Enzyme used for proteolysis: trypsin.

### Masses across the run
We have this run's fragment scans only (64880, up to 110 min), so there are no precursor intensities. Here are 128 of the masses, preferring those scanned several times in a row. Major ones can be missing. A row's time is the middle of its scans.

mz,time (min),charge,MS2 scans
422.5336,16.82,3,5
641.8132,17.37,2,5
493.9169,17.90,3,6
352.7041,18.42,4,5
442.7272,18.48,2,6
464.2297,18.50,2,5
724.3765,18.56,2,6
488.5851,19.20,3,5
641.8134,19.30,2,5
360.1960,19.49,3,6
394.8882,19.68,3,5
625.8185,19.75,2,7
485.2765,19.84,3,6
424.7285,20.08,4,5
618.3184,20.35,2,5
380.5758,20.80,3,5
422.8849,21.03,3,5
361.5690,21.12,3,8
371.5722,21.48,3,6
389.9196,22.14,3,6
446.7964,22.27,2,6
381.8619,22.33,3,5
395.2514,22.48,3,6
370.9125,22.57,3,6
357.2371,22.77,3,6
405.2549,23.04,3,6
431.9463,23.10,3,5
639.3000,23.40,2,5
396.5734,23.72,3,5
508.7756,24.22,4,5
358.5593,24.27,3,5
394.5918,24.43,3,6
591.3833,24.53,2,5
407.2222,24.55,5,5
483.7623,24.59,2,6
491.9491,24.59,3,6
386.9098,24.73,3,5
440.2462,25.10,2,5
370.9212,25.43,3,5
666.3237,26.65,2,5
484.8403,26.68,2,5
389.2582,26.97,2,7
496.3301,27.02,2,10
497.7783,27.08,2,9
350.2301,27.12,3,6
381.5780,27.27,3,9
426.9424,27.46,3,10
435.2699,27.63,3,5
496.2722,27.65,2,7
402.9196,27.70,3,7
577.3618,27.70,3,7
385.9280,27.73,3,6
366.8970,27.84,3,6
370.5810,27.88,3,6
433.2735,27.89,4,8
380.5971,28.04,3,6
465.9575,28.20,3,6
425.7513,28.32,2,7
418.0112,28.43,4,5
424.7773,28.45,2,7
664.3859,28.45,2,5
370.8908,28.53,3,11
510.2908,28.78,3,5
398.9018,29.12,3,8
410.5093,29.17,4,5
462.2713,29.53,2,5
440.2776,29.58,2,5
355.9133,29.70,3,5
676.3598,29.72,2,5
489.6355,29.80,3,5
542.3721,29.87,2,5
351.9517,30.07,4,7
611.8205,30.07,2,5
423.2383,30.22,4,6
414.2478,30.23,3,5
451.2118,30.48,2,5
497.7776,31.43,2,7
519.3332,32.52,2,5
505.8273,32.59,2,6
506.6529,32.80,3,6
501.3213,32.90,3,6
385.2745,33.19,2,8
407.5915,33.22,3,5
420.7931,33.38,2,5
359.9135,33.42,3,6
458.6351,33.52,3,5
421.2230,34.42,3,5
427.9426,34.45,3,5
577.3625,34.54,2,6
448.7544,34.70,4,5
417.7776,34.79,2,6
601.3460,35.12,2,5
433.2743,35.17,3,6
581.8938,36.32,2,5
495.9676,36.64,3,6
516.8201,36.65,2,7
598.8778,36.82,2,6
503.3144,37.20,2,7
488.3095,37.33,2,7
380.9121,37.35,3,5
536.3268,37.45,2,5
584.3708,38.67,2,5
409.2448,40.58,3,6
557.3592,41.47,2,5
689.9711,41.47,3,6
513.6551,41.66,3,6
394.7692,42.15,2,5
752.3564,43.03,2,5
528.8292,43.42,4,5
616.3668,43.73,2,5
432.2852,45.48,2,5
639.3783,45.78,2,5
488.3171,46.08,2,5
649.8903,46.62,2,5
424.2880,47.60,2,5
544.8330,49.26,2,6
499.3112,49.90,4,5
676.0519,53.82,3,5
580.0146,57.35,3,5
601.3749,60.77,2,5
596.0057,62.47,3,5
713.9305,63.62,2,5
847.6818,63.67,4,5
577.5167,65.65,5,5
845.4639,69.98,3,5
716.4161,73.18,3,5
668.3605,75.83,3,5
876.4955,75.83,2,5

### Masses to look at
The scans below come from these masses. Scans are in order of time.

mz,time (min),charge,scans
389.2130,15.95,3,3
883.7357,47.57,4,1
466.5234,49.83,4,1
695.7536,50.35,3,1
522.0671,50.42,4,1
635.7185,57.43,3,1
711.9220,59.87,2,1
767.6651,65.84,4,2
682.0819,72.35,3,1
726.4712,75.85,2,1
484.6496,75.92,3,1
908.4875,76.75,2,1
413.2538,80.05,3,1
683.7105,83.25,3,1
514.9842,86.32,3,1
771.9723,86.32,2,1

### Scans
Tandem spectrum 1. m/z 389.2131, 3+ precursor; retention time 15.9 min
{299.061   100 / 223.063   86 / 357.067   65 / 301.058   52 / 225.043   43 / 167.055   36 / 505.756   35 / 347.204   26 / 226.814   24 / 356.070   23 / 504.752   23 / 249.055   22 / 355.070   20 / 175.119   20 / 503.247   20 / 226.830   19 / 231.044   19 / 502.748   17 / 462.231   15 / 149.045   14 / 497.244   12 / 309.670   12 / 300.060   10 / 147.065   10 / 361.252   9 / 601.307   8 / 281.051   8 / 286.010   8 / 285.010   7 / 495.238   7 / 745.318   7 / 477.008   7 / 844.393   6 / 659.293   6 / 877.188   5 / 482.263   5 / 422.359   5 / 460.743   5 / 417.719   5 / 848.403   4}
Assigned peaks: 175.119 y1 +R; 347.204 y3 +TA; 462.231 y4 +D; 309.670 y5^2 +R; 460.743 b5^2; 601.307 y5-NH3
Peptide call: [TMTpro]-NERDTAR
How sure: probable, 90%
Also possible: none in contention

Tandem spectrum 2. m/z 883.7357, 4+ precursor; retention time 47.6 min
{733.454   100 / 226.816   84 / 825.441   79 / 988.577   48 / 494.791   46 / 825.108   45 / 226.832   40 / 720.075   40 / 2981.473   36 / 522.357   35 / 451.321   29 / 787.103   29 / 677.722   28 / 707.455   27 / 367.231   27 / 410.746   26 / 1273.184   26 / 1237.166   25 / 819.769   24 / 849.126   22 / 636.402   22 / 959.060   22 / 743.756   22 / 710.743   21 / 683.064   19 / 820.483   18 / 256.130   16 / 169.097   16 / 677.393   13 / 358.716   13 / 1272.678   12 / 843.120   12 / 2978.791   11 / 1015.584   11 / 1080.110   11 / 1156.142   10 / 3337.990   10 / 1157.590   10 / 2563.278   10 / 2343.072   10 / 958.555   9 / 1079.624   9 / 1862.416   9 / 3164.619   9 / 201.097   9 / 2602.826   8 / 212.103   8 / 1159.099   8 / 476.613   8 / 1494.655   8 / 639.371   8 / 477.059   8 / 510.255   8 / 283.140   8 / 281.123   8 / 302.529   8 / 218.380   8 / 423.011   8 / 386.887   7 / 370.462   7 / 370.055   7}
Assigned peaks: 451.321 y1 +K[TMTpro]; 522.357 y2 +A; 636.402 y3 +N; 733.454 y4 +P; 367.231 y4^2; 820.483 y5 +S; 410.746 y5^2; 988.577 y7 +PA; 494.791 y7^2; 958.555 b9^2; 639.371 b9^3; 1015.584 b10^2 +N; 677.393 b10^3; 1079.624 b11^2 +Q; 720.075 b11^3; 743.756 b12^3 +A; 1237.166 b14^2 +ED; 825.108 b14^3; 1272.678 b15^2 +A; 358.716 y4-NH3^2; 169.097 int AP; 212.103 int PN; 256.130 int PAS; 283.140 int PNA; 677.722 b10^3 iso1; 825.441 b14^3 iso1; 1273.184 b15^2 iso1
Peptide call: [TMTpro]-K[TMTpro]K[TMTpro]QDVMTGDNQAEDAPASPNAK[TMTpro]
How sure: secure, 99%
Also possible: none in contention

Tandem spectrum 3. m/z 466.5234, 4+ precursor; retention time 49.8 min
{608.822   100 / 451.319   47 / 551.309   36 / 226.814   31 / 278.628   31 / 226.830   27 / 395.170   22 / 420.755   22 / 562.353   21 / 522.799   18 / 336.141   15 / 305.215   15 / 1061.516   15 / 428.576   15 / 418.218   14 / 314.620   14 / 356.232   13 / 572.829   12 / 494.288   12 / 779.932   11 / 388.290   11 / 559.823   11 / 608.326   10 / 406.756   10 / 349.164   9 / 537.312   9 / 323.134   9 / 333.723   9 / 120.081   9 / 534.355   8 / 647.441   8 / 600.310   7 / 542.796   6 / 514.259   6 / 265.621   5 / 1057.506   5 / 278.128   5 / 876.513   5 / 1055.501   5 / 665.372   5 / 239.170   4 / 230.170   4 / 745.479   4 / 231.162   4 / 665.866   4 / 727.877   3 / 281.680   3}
Assigned peaks: 451.319 y1 +K[TMTpro]; 534.355 y2 +T[Dehydrated]; 647.441 y3 +I; 876.513 y6 +GGD; 231.162 b1^2 +[TMTpro]-R; 356.232 b3^2 +LH; 420.755 b4^2 +E; 494.288 b5^2 +F; 522.799 b6^2 +G; 551.309 b7^2 +G; 608.822 b8^2 +D; 665.372 b9^2 +I; 542.796 b7-NH3^2; 600.310 b8-NH3^2; 120.081 immonium F; 305.215 cleaved tag
Peptide call: [TMTpro]-RLHEFGGDIT[Dehydrated]K[TMTpro]
How sure: probable, 90%
Also possible: none in contention

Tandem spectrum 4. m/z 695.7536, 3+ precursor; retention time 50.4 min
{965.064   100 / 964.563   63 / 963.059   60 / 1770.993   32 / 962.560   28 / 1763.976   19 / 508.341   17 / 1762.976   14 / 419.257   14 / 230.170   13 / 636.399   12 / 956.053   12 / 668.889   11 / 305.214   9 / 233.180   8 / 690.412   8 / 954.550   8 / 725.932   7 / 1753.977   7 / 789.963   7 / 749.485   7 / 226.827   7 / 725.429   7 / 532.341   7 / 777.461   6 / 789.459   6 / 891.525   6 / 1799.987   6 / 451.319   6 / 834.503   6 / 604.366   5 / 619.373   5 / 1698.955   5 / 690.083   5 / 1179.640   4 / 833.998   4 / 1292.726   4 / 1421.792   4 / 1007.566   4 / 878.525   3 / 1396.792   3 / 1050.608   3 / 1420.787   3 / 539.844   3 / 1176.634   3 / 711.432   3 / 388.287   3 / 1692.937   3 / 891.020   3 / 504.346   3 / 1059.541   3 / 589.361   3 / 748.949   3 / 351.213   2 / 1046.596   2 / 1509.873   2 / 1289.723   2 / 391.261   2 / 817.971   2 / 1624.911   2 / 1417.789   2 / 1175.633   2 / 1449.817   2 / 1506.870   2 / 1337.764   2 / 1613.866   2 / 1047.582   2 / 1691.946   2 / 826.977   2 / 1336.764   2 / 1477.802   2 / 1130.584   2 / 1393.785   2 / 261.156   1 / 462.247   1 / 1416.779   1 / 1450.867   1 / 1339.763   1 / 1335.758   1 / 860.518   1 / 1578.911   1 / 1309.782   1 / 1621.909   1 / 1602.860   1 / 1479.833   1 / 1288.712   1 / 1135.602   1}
Assigned peaks: 451.319 y1 +K[TMTpro]; 508.341 y2 +G; 636.399 y3 +Q; 749.485 y4 +I; 878.525 y5 +E; 1007.566 y6 +E; 748.949 y8^2 +GK[TMTpro]; 777.461 y9^2 +G; 833.998 y10^2 +L; 419.257 b1 +[TMTpro]-N; 532.341 b2 +L; 589.361 b3 +G; 539.844 b5^2 +GK[TMTpro]; 604.366 b6^2 +E; 1336.764 b7 +E; 668.889 b7^2; 725.429 b8^2 +I; 789.459 b9^2 +Q; 817.971 b10^2 +G; 619.373 y3-NH3; 860.518 y5-H2O; 711.432 y7-H2O^2; 391.261 a1; 504.346 a2; 690.083 precursor-NH3^3; 305.214 cleaved tag; 690.412 precursor-NH3^3 iso1; 725.932 b8^2 iso1; 789.963 b9^2 iso1; 834.503 y10^2 iso1; 1337.764 b7 iso1
Peptide call: [TMTpro]-NLGGK[TMTpro]EEIQGK[TMTpro]
How sure: secure, 99%
Also possible: none in contention

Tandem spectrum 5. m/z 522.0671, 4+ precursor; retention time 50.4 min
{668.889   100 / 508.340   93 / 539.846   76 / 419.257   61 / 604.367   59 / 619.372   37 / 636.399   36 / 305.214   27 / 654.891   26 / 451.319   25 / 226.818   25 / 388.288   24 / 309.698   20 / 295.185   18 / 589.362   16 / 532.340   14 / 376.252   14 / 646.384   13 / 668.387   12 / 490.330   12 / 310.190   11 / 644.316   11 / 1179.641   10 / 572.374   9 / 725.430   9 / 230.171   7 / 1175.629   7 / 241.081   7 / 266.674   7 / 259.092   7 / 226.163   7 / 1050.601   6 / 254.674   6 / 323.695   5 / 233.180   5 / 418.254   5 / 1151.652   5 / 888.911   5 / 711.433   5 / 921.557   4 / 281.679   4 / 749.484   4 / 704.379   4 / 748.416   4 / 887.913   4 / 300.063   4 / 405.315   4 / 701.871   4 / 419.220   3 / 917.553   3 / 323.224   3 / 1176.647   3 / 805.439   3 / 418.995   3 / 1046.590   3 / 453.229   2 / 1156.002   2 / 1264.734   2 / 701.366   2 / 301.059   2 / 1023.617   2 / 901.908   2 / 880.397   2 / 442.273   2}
The same neutral mass as scan 4, in a different charge state and at about the same time. Recurring here: that scan's b5^2, b6^2, b7^2, b8^2, y1, y2, y3 and y4.
Assigned peaks: 451.319 y1 +K[TMTpro]; 226.163 y1^2; 508.340 y2 +G; 254.674 y2^2; 636.399 y3 +Q; 749.484 y4 +I; 419.257 b1 +[TMTpro]-N; 532.340 b2 +L; 589.362 b3 +G; 646.384 b4 +G; 539.846 b5^2 +K[TMTpro]; 604.367 b6^2 +E; 668.889 b7^2 +E; 725.430 b8^2 +I; 490.330 y2-H2O; 619.372 y3-NH3; 310.190 y3-NH3^2; 711.433 y7-H2O^2; 241.081 int EE-H2O; 259.092 int EE; 748.416 int GK[TMTpro]EE; 305.214 cleaved tag
Peptide call: [TMTpro]-NLGGK[TMTpro]EEIQGK[TMTpro]
How sure: secure, 99%
Also possible: none in contention

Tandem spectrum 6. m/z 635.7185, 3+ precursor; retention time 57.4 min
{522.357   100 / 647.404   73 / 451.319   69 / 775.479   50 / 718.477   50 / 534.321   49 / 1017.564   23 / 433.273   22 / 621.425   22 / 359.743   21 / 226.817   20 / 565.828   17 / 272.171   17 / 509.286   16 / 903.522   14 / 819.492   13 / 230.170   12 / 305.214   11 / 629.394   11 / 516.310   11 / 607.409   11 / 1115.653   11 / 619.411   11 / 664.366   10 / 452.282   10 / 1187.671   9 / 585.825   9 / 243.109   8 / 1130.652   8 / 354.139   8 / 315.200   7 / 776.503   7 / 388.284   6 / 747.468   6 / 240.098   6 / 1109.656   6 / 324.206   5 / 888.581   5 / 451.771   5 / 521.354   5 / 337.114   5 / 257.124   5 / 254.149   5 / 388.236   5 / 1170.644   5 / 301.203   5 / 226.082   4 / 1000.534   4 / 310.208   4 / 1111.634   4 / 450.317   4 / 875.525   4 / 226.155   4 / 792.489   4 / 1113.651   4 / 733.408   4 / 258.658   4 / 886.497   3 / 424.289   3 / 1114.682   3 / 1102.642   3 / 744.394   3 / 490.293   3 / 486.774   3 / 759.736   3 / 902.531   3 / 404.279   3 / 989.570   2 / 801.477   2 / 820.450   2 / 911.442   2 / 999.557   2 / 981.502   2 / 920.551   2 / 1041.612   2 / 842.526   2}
Assigned peaks: 451.319 y1 +K[TMTpro]; 522.357 y2 +A; 621.425 y3 +V; 718.477 y4 +P; 359.743 y4^2; 888.581 y6 +LG; 433.273 b1 +[TMTpro]-Q; 534.321 b2 +T; 647.404 b3 +I; 903.522 b5 +QQ; 1017.564 b6 +N; 1130.652 b7 +L; 1187.671 b8 +G; 1113.651 y8-NH3; 516.310 b2-H2O; 629.394 b3-H2O; 886.497 b5-NH3; 999.557 b6-H2O; 1000.534 b6-NH3; 1170.644 b8-NH3; 619.411 a3; 875.525 a5; 989.570 a6; 243.109 int QN; 254.149 int GPV; 257.124 int QQ; 305.214 cleaved tag
Peptide call: [TMTpro]-QTIQQNLGPVAK[TMTpro]
How sure: secure, 99%
Also possible: none in contention

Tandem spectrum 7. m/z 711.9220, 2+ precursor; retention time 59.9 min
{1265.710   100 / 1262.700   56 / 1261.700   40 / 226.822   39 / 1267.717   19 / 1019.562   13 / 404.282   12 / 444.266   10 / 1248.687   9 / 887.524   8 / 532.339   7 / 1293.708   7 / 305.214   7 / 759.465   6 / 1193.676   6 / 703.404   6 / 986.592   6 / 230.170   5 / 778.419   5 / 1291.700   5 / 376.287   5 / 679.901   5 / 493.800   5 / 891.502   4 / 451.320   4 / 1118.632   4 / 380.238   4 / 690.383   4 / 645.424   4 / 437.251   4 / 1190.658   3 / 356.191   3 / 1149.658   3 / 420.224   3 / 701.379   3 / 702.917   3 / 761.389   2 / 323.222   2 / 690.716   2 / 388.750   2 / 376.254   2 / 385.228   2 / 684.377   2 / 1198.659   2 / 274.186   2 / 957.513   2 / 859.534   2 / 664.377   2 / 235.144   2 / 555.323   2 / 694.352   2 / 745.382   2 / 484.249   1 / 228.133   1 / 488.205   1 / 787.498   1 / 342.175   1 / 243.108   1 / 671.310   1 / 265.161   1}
Assigned peaks: 274.186 y2 +VR; 437.251 y3 +Y; 664.377 y5 +QV; 778.419 y6 +N; 891.502 y7 +L; 1019.562 y8 +Q; 404.282 b1 +[TMTpro]-V; 532.339 b2 +Q; 645.424 b3 +L; 759.465 b4 +N; 887.524 b5 +Q; 986.592 b6 +V; 1149.658 b7 +Y; 420.224 y3-NH3; 761.389 y6-NH3; 376.287 a1; 859.534 a5; 702.917 precursor-H2O^2; 703.404 precursor-NH3^2; 342.175 int NQV; 356.191 int QLN; 484.249 int QLNQ; 305.214 cleaved tag
Peptide call: [TMTpro]-VQLNQVYVR
How sure: secure, 99%
Also possible: none in contention

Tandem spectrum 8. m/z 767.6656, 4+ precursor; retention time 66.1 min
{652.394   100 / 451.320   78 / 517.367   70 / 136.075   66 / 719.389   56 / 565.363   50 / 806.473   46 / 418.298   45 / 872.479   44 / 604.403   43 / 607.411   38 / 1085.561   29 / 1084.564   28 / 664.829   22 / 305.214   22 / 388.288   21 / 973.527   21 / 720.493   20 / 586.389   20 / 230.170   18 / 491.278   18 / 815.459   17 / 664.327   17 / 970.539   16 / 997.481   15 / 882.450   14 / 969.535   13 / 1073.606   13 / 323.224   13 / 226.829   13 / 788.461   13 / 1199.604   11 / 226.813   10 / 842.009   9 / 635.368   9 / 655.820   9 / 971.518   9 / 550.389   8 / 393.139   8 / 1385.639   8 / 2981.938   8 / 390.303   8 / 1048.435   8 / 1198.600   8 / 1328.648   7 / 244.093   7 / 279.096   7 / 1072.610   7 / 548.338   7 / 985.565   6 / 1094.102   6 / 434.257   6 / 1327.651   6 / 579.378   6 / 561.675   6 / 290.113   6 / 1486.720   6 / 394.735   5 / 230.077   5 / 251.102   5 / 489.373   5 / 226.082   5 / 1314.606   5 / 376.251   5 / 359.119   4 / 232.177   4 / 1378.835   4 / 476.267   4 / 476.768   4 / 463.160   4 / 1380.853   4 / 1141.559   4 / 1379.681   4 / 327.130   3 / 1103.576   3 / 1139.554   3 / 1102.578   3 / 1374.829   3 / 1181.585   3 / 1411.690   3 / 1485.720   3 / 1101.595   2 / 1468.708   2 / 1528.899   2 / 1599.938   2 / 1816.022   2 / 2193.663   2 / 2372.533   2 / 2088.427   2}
Assigned peaks: none made
Peptide call: unidentified

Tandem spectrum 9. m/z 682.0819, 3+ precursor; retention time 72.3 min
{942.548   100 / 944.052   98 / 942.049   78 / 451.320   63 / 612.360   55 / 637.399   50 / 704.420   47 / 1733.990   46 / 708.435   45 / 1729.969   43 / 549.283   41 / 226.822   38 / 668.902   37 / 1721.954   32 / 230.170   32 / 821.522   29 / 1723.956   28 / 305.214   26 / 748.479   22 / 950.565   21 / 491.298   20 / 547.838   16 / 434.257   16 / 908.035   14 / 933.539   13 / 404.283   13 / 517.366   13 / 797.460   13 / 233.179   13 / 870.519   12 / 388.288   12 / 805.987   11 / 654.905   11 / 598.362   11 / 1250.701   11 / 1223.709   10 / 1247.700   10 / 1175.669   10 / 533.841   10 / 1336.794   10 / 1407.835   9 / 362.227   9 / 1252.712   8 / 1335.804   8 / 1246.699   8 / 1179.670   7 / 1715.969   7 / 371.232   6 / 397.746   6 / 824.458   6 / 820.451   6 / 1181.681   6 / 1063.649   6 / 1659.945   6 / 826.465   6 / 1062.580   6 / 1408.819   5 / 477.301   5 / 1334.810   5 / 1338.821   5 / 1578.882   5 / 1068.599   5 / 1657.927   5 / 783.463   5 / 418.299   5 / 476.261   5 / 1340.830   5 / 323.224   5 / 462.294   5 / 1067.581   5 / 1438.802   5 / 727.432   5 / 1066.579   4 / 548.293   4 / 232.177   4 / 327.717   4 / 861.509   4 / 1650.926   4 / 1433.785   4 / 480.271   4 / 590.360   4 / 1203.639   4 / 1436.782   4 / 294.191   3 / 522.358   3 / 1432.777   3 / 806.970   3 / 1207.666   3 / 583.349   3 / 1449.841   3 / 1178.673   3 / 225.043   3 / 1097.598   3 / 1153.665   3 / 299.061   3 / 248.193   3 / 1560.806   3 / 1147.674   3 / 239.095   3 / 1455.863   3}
Assigned peaks: 451.320 y1 +K[TMTpro]; 637.399 y2 +W; 708.435 y3 +A; 821.522 y4 +L; 950.565 y5 +E; 1063.649 y6 +I; 748.479 y7^2 +K[TMTpro]; 805.987 y8^2 +D; 434.257 b1 +[TMTpro]-E; 549.283 b2 +D; 491.298 b3^2 +K[TMTpro]; 547.838 b4^2 +I; 1223.709 b5 +E; 612.360 b5^2; 1336.794 b6 +L; 668.902 b6^2; 1407.835 b7 +A; 704.420 b7^2; 797.460 b8^2 +W; 933.539 y5-NH3; 305.214 cleaved tag
Peptide call: [TMTpro]-EDK[TMTpro]IELAWK[TMTpro]
How sure: secure, 99%
Also possible: none in contention

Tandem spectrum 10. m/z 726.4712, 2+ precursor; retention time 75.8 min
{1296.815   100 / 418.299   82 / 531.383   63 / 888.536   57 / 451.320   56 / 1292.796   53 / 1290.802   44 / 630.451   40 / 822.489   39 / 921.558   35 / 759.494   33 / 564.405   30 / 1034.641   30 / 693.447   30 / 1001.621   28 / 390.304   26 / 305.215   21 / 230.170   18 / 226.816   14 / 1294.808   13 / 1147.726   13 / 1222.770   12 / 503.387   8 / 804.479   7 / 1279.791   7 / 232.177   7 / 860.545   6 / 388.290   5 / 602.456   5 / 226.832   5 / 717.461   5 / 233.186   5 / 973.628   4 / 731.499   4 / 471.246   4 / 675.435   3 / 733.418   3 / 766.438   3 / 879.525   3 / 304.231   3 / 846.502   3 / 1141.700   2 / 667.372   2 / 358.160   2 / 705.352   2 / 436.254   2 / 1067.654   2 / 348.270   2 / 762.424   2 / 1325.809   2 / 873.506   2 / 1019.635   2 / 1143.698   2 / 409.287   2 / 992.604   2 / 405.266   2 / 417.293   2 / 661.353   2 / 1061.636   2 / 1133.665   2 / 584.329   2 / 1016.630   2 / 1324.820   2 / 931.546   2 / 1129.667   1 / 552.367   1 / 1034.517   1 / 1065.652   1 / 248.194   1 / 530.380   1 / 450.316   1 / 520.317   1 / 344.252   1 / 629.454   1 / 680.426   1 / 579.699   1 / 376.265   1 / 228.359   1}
Assigned peaks: 451.320 y1 +K[TMTpro]; 564.405 y2 +I; 693.447 y3 +E; 822.489 y4 +E; 921.558 y5 +V; 1034.641 y6 +I; 418.299 b1 +[TMTpro]-L; 531.383 b2 +I; 630.451 b3 +V; 759.494 b4 +E; 888.536 b5 +E; 1001.621 b6 +I; 675.435 y3-H2O; 804.479 y4-H2O; 1016.630 y6-H2O; 390.304 a1; 503.387 a2; 602.456 a3; 731.499 a4; 860.545 a5; 973.628 a6; 717.461 precursor-H2O^2; 358.160 int VEE; 471.246 int IVEE; 305.215 cleaved tag
Peptide call: [TMTpro]-LIVEEIK[TMTpro]
How sure: secure, 99%
Also possible: none in contention

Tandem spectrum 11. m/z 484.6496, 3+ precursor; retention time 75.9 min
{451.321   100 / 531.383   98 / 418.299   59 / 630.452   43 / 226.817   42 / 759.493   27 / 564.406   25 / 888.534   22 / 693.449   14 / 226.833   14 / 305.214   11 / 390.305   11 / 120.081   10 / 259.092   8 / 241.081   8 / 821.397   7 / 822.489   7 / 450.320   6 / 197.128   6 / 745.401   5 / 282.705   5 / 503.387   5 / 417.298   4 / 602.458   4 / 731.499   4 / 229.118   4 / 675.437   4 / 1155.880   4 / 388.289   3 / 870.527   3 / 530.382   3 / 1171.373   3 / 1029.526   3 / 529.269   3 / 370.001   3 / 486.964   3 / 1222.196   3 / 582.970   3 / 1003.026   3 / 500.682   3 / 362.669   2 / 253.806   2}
Same neutral mass as scan 10, in a different charge state and at about the same time. Shared peaks include that scan's b2, b3, b4, b5, y1, y2, y3 and y4.
Assigned peaks: 451.321 y1 +K[TMTpro]; 564.406 y2 +I; 282.705 y2^2; 693.449 y3 +E; 822.489 y4 +E; 418.299 b1 +[TMTpro]-L; 531.383 b2 +I; 630.452 b3 +V; 759.493 b4 +E; 888.534 b5 +E; 675.437 y3-H2O; 870.527 b5-H2O; 390.305 a1; 503.387 a2; 602.458 a3; 731.499 a4; 229.118 int VE; 241.081 int EE-H2O; 259.092 int EE; 305.214 cleaved tag
Peptide call: [TMTpro]-LIVEEIK[TMTpro]
How sure: secure, 99%
Also possible: none in contention

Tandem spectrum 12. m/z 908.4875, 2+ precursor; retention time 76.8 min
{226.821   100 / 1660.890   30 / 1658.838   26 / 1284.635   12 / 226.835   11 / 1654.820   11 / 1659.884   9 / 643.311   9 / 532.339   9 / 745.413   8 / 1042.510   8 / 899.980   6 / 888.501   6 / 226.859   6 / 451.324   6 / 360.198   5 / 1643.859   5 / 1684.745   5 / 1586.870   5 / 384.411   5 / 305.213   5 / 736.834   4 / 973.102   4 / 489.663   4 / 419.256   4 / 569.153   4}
Assigned peaks: 360.198 y3 +GQR; 643.311 y6 +GPE; 1042.510 y9 +NWV; 1284.635 y11 +LE; 419.256 b1 +[TMTpro]-N; 532.339 b2 +I; 888.501 b5 +LEN; 899.980 precursor-NH3^2; 305.213 cleaved tag
Peptide call: [TMTpro]-NILENWVGPEGQR
How sure: secure, 99%
Also possible: none in contention

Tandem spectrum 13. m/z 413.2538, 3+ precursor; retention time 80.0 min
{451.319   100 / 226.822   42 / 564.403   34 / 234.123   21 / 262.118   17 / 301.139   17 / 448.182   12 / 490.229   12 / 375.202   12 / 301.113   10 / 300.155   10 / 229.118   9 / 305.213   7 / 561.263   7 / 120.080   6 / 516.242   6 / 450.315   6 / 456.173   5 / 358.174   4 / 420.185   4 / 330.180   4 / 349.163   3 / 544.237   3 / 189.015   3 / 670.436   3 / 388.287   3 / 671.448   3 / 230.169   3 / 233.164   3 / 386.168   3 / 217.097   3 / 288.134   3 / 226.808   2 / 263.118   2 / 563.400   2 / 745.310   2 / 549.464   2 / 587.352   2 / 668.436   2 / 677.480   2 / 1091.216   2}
Assigned peaks: 451.319 y1 +K[TMTpro]; 564.403 y2 +I; 677.480 y3 +I; 262.118 b2 +NF; 375.202 b3 +I; 490.229 b4 +D; 561.263 b5 +A; 358.174 b3-NH3; 544.237 b5-NH3; 234.123 a2; 229.118 int ID; 300.155 int IDA; 120.080 immonium F; 305.213 cleaved tag
Peptide call: NFIDAIIK[TMTpro]
How sure: secure, 99%
Also possible: none in contention

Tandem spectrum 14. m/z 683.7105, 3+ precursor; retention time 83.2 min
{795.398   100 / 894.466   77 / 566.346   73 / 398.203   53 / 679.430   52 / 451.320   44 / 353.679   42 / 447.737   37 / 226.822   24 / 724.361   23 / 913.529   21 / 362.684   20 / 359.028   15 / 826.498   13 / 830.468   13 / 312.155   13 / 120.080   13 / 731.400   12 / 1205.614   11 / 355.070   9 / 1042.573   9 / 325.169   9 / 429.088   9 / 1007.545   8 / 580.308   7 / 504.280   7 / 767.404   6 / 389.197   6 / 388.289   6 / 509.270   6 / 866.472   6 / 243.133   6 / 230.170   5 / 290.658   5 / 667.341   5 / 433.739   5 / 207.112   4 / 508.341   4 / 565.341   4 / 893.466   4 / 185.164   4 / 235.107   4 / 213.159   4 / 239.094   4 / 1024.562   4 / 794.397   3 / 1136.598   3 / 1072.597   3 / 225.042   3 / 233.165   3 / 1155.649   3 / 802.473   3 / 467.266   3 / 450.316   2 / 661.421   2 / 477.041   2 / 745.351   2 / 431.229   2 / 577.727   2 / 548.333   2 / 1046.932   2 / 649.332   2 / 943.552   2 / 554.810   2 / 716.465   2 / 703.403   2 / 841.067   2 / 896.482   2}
Assigned peaks: 451.320 y1 +K[TMTpro]; 566.346 y2 +D; 679.430 y3 +L; 826.498 y4 +F; 913.529 y5 +S; 1042.573 y6 +E; 1155.649 y7 +I; 509.270 b2 +[TMTpro]-GM[Oxidation]; 580.308 b3 +A; 667.341 b4 +S; 724.361 b5 +G; 795.398 b6 +A; 894.466 b7 +V; 1007.545 b8 +I; 1136.598 b9 +E; 548.333 y2-H2O; 661.421 y3-H2O; 1024.562 y6-H2O; 649.332 b4-H2O; 731.400 b6-CH4SO; 830.468 b7-CH4SO; 943.552 b8-CH4SO; 1072.597 b9-CH4SO; 1205.614 b10-H2O; 767.404 a6; 866.472 a7; 185.164 int VI-CO; 207.112 int SF-CO; 213.159 int VI; 235.107 int SF; 243.133 int IE; 120.080 immonium F
Peptide call: [TMTpro]-GM[Oxidation]ASGAVIESFLDK[TMTpro]
How sure: secure, 99%
Also possible: none in contention

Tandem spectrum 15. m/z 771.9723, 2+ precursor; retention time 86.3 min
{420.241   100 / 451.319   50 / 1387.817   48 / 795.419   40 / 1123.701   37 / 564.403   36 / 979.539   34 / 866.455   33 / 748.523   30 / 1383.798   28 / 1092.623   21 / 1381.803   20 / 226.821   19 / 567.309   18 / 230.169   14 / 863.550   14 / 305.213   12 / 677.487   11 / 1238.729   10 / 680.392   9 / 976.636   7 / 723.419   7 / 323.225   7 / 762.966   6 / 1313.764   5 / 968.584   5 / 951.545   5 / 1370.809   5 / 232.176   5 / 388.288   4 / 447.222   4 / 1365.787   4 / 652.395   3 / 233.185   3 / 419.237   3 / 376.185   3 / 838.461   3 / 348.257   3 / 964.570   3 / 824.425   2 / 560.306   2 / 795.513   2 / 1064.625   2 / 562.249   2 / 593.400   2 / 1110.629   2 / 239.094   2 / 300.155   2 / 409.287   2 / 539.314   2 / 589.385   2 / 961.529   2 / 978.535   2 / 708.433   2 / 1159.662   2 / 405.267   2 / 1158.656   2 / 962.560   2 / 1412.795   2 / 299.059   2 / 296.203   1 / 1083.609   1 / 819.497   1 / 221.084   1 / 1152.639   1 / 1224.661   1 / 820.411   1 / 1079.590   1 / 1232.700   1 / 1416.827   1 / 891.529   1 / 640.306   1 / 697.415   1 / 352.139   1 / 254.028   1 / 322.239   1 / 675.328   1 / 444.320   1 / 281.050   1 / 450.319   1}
Compared with scan 13, the neutral mass is about 305.19 Da heavier. Shared peaks include scan 13's y1, y2 and y3. Moved by the same mass: scan 13's b2 to 567.309, b3 to 680.392, b4 to 795.419, b5 to 866.455.
Assigned peaks: 451.319 y1 +K[TMTpro]; 564.403 y2 +I; 677.487 y3 +I; 748.523 y4 +A; 863.550 y5 +D; 976.636 y6 +I; 1123.701 y7 +F; 420.241 b1 +[TMTpro]-N[Deamidated]; 567.309 b2 +F; 680.392 b3 +I; 795.419 b4 +D; 866.455 b5 +A; 979.539 b6 +I; 1092.623 b7 +I; 961.529 b6-H2O; 539.314 a2; 652.395 a3; 838.461 a5; 951.545 a6; 1064.625 a7; 762.966 precursor-H2O^2; 300.155 int IDA; 376.185 int FID; 447.222 int FIDA; 305.213 cleaved tag
Peptide call: [TMTpro]-N[Deamidated]FIDAIIK[TMTpro]
How sure: secure, 99%
Also possible: none in contention

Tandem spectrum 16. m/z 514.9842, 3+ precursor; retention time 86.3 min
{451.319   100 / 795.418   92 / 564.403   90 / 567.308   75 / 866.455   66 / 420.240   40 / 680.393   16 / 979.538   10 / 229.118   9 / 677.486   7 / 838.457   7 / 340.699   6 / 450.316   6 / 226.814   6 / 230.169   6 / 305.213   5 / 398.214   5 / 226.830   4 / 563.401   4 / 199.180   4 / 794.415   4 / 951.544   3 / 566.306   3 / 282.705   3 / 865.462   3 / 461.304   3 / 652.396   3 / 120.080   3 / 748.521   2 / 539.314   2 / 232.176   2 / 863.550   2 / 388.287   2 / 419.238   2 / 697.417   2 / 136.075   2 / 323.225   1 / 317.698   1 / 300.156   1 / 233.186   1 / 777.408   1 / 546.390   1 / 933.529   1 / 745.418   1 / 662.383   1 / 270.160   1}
The same neutral mass as scan 15, at another charge and at about the same time. The peaks in common include scan 15's b4, b5, b6, y1, y2, y3, y4 and y5.
Assigned peaks: 451.319 y1 +K[TMTpro]; 564.403 y2 +I; 282.705 y2^2; 677.486 y3 +I; 748.521 y4 +A; 863.550 y5 +D; 420.240 b1 +[TMTpro]-N[Deamidated]; 567.308 b2 +F; 680.393 b3 +I; 795.418 b4 +D; 866.455 b5 +A; 979.538 b6 +I; 546.390 y2-H2O; 662.383 b3-H2O; 777.408 b4-H2O; 539.314 a2; 652.396 a3; 838.457 a5; 951.544 a6; 229.118 int ID; 300.156 int IDA; 120.080 immonium F; 305.213 cleaved tag
Peptide call: [TMTpro]-N[Deamidated]FIDAIIK[TMTpro]
How sure: secure, 99%
Also possible: none in contention

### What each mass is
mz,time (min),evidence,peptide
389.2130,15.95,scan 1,[TMTpro]-NERDTAR
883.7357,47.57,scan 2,[TMTpro]-K[TMTpro]K[TMTpro]QDVMTGDNQAEDAPASPNAK[TMTpro]
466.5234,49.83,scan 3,[TMTpro]-RLHEFGGDIT[Dehydrated]K[TMTpro]
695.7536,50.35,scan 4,[TMTpro]-NLGGK[TMTpro]EEIQGK[TMTpro]
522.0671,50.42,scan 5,[TMTpro]-NLGGK[TMTpro]EEIQGK[TMTpro]
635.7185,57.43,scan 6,[TMTpro]-QTIQQNLGPVAK[TMTpro]
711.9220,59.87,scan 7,[TMTpro]-VQLNQVYVR
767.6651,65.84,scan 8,unlabelled
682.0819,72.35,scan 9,[TMTpro]-EDK[TMTpro]IELAWK[TMTpro]
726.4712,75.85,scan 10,[TMTpro]-LIVEEIK[TMTpro]
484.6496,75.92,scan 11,[TMTpro]-LIVEEIK[TMTpro]
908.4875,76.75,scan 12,[TMTpro]-NILENWVGPEGQR
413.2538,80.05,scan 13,NFIDAIIK[TMTpro]
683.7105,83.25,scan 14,[TMTpro]-GM[Oxidation]ASGAVIESFLDK[TMTpro]
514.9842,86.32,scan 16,[TMTpro]-N[Deamidated]FIDAIIK[TMTpro]
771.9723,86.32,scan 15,[TMTpro]-N[Deamidated]FIDAIIK[TMTpro]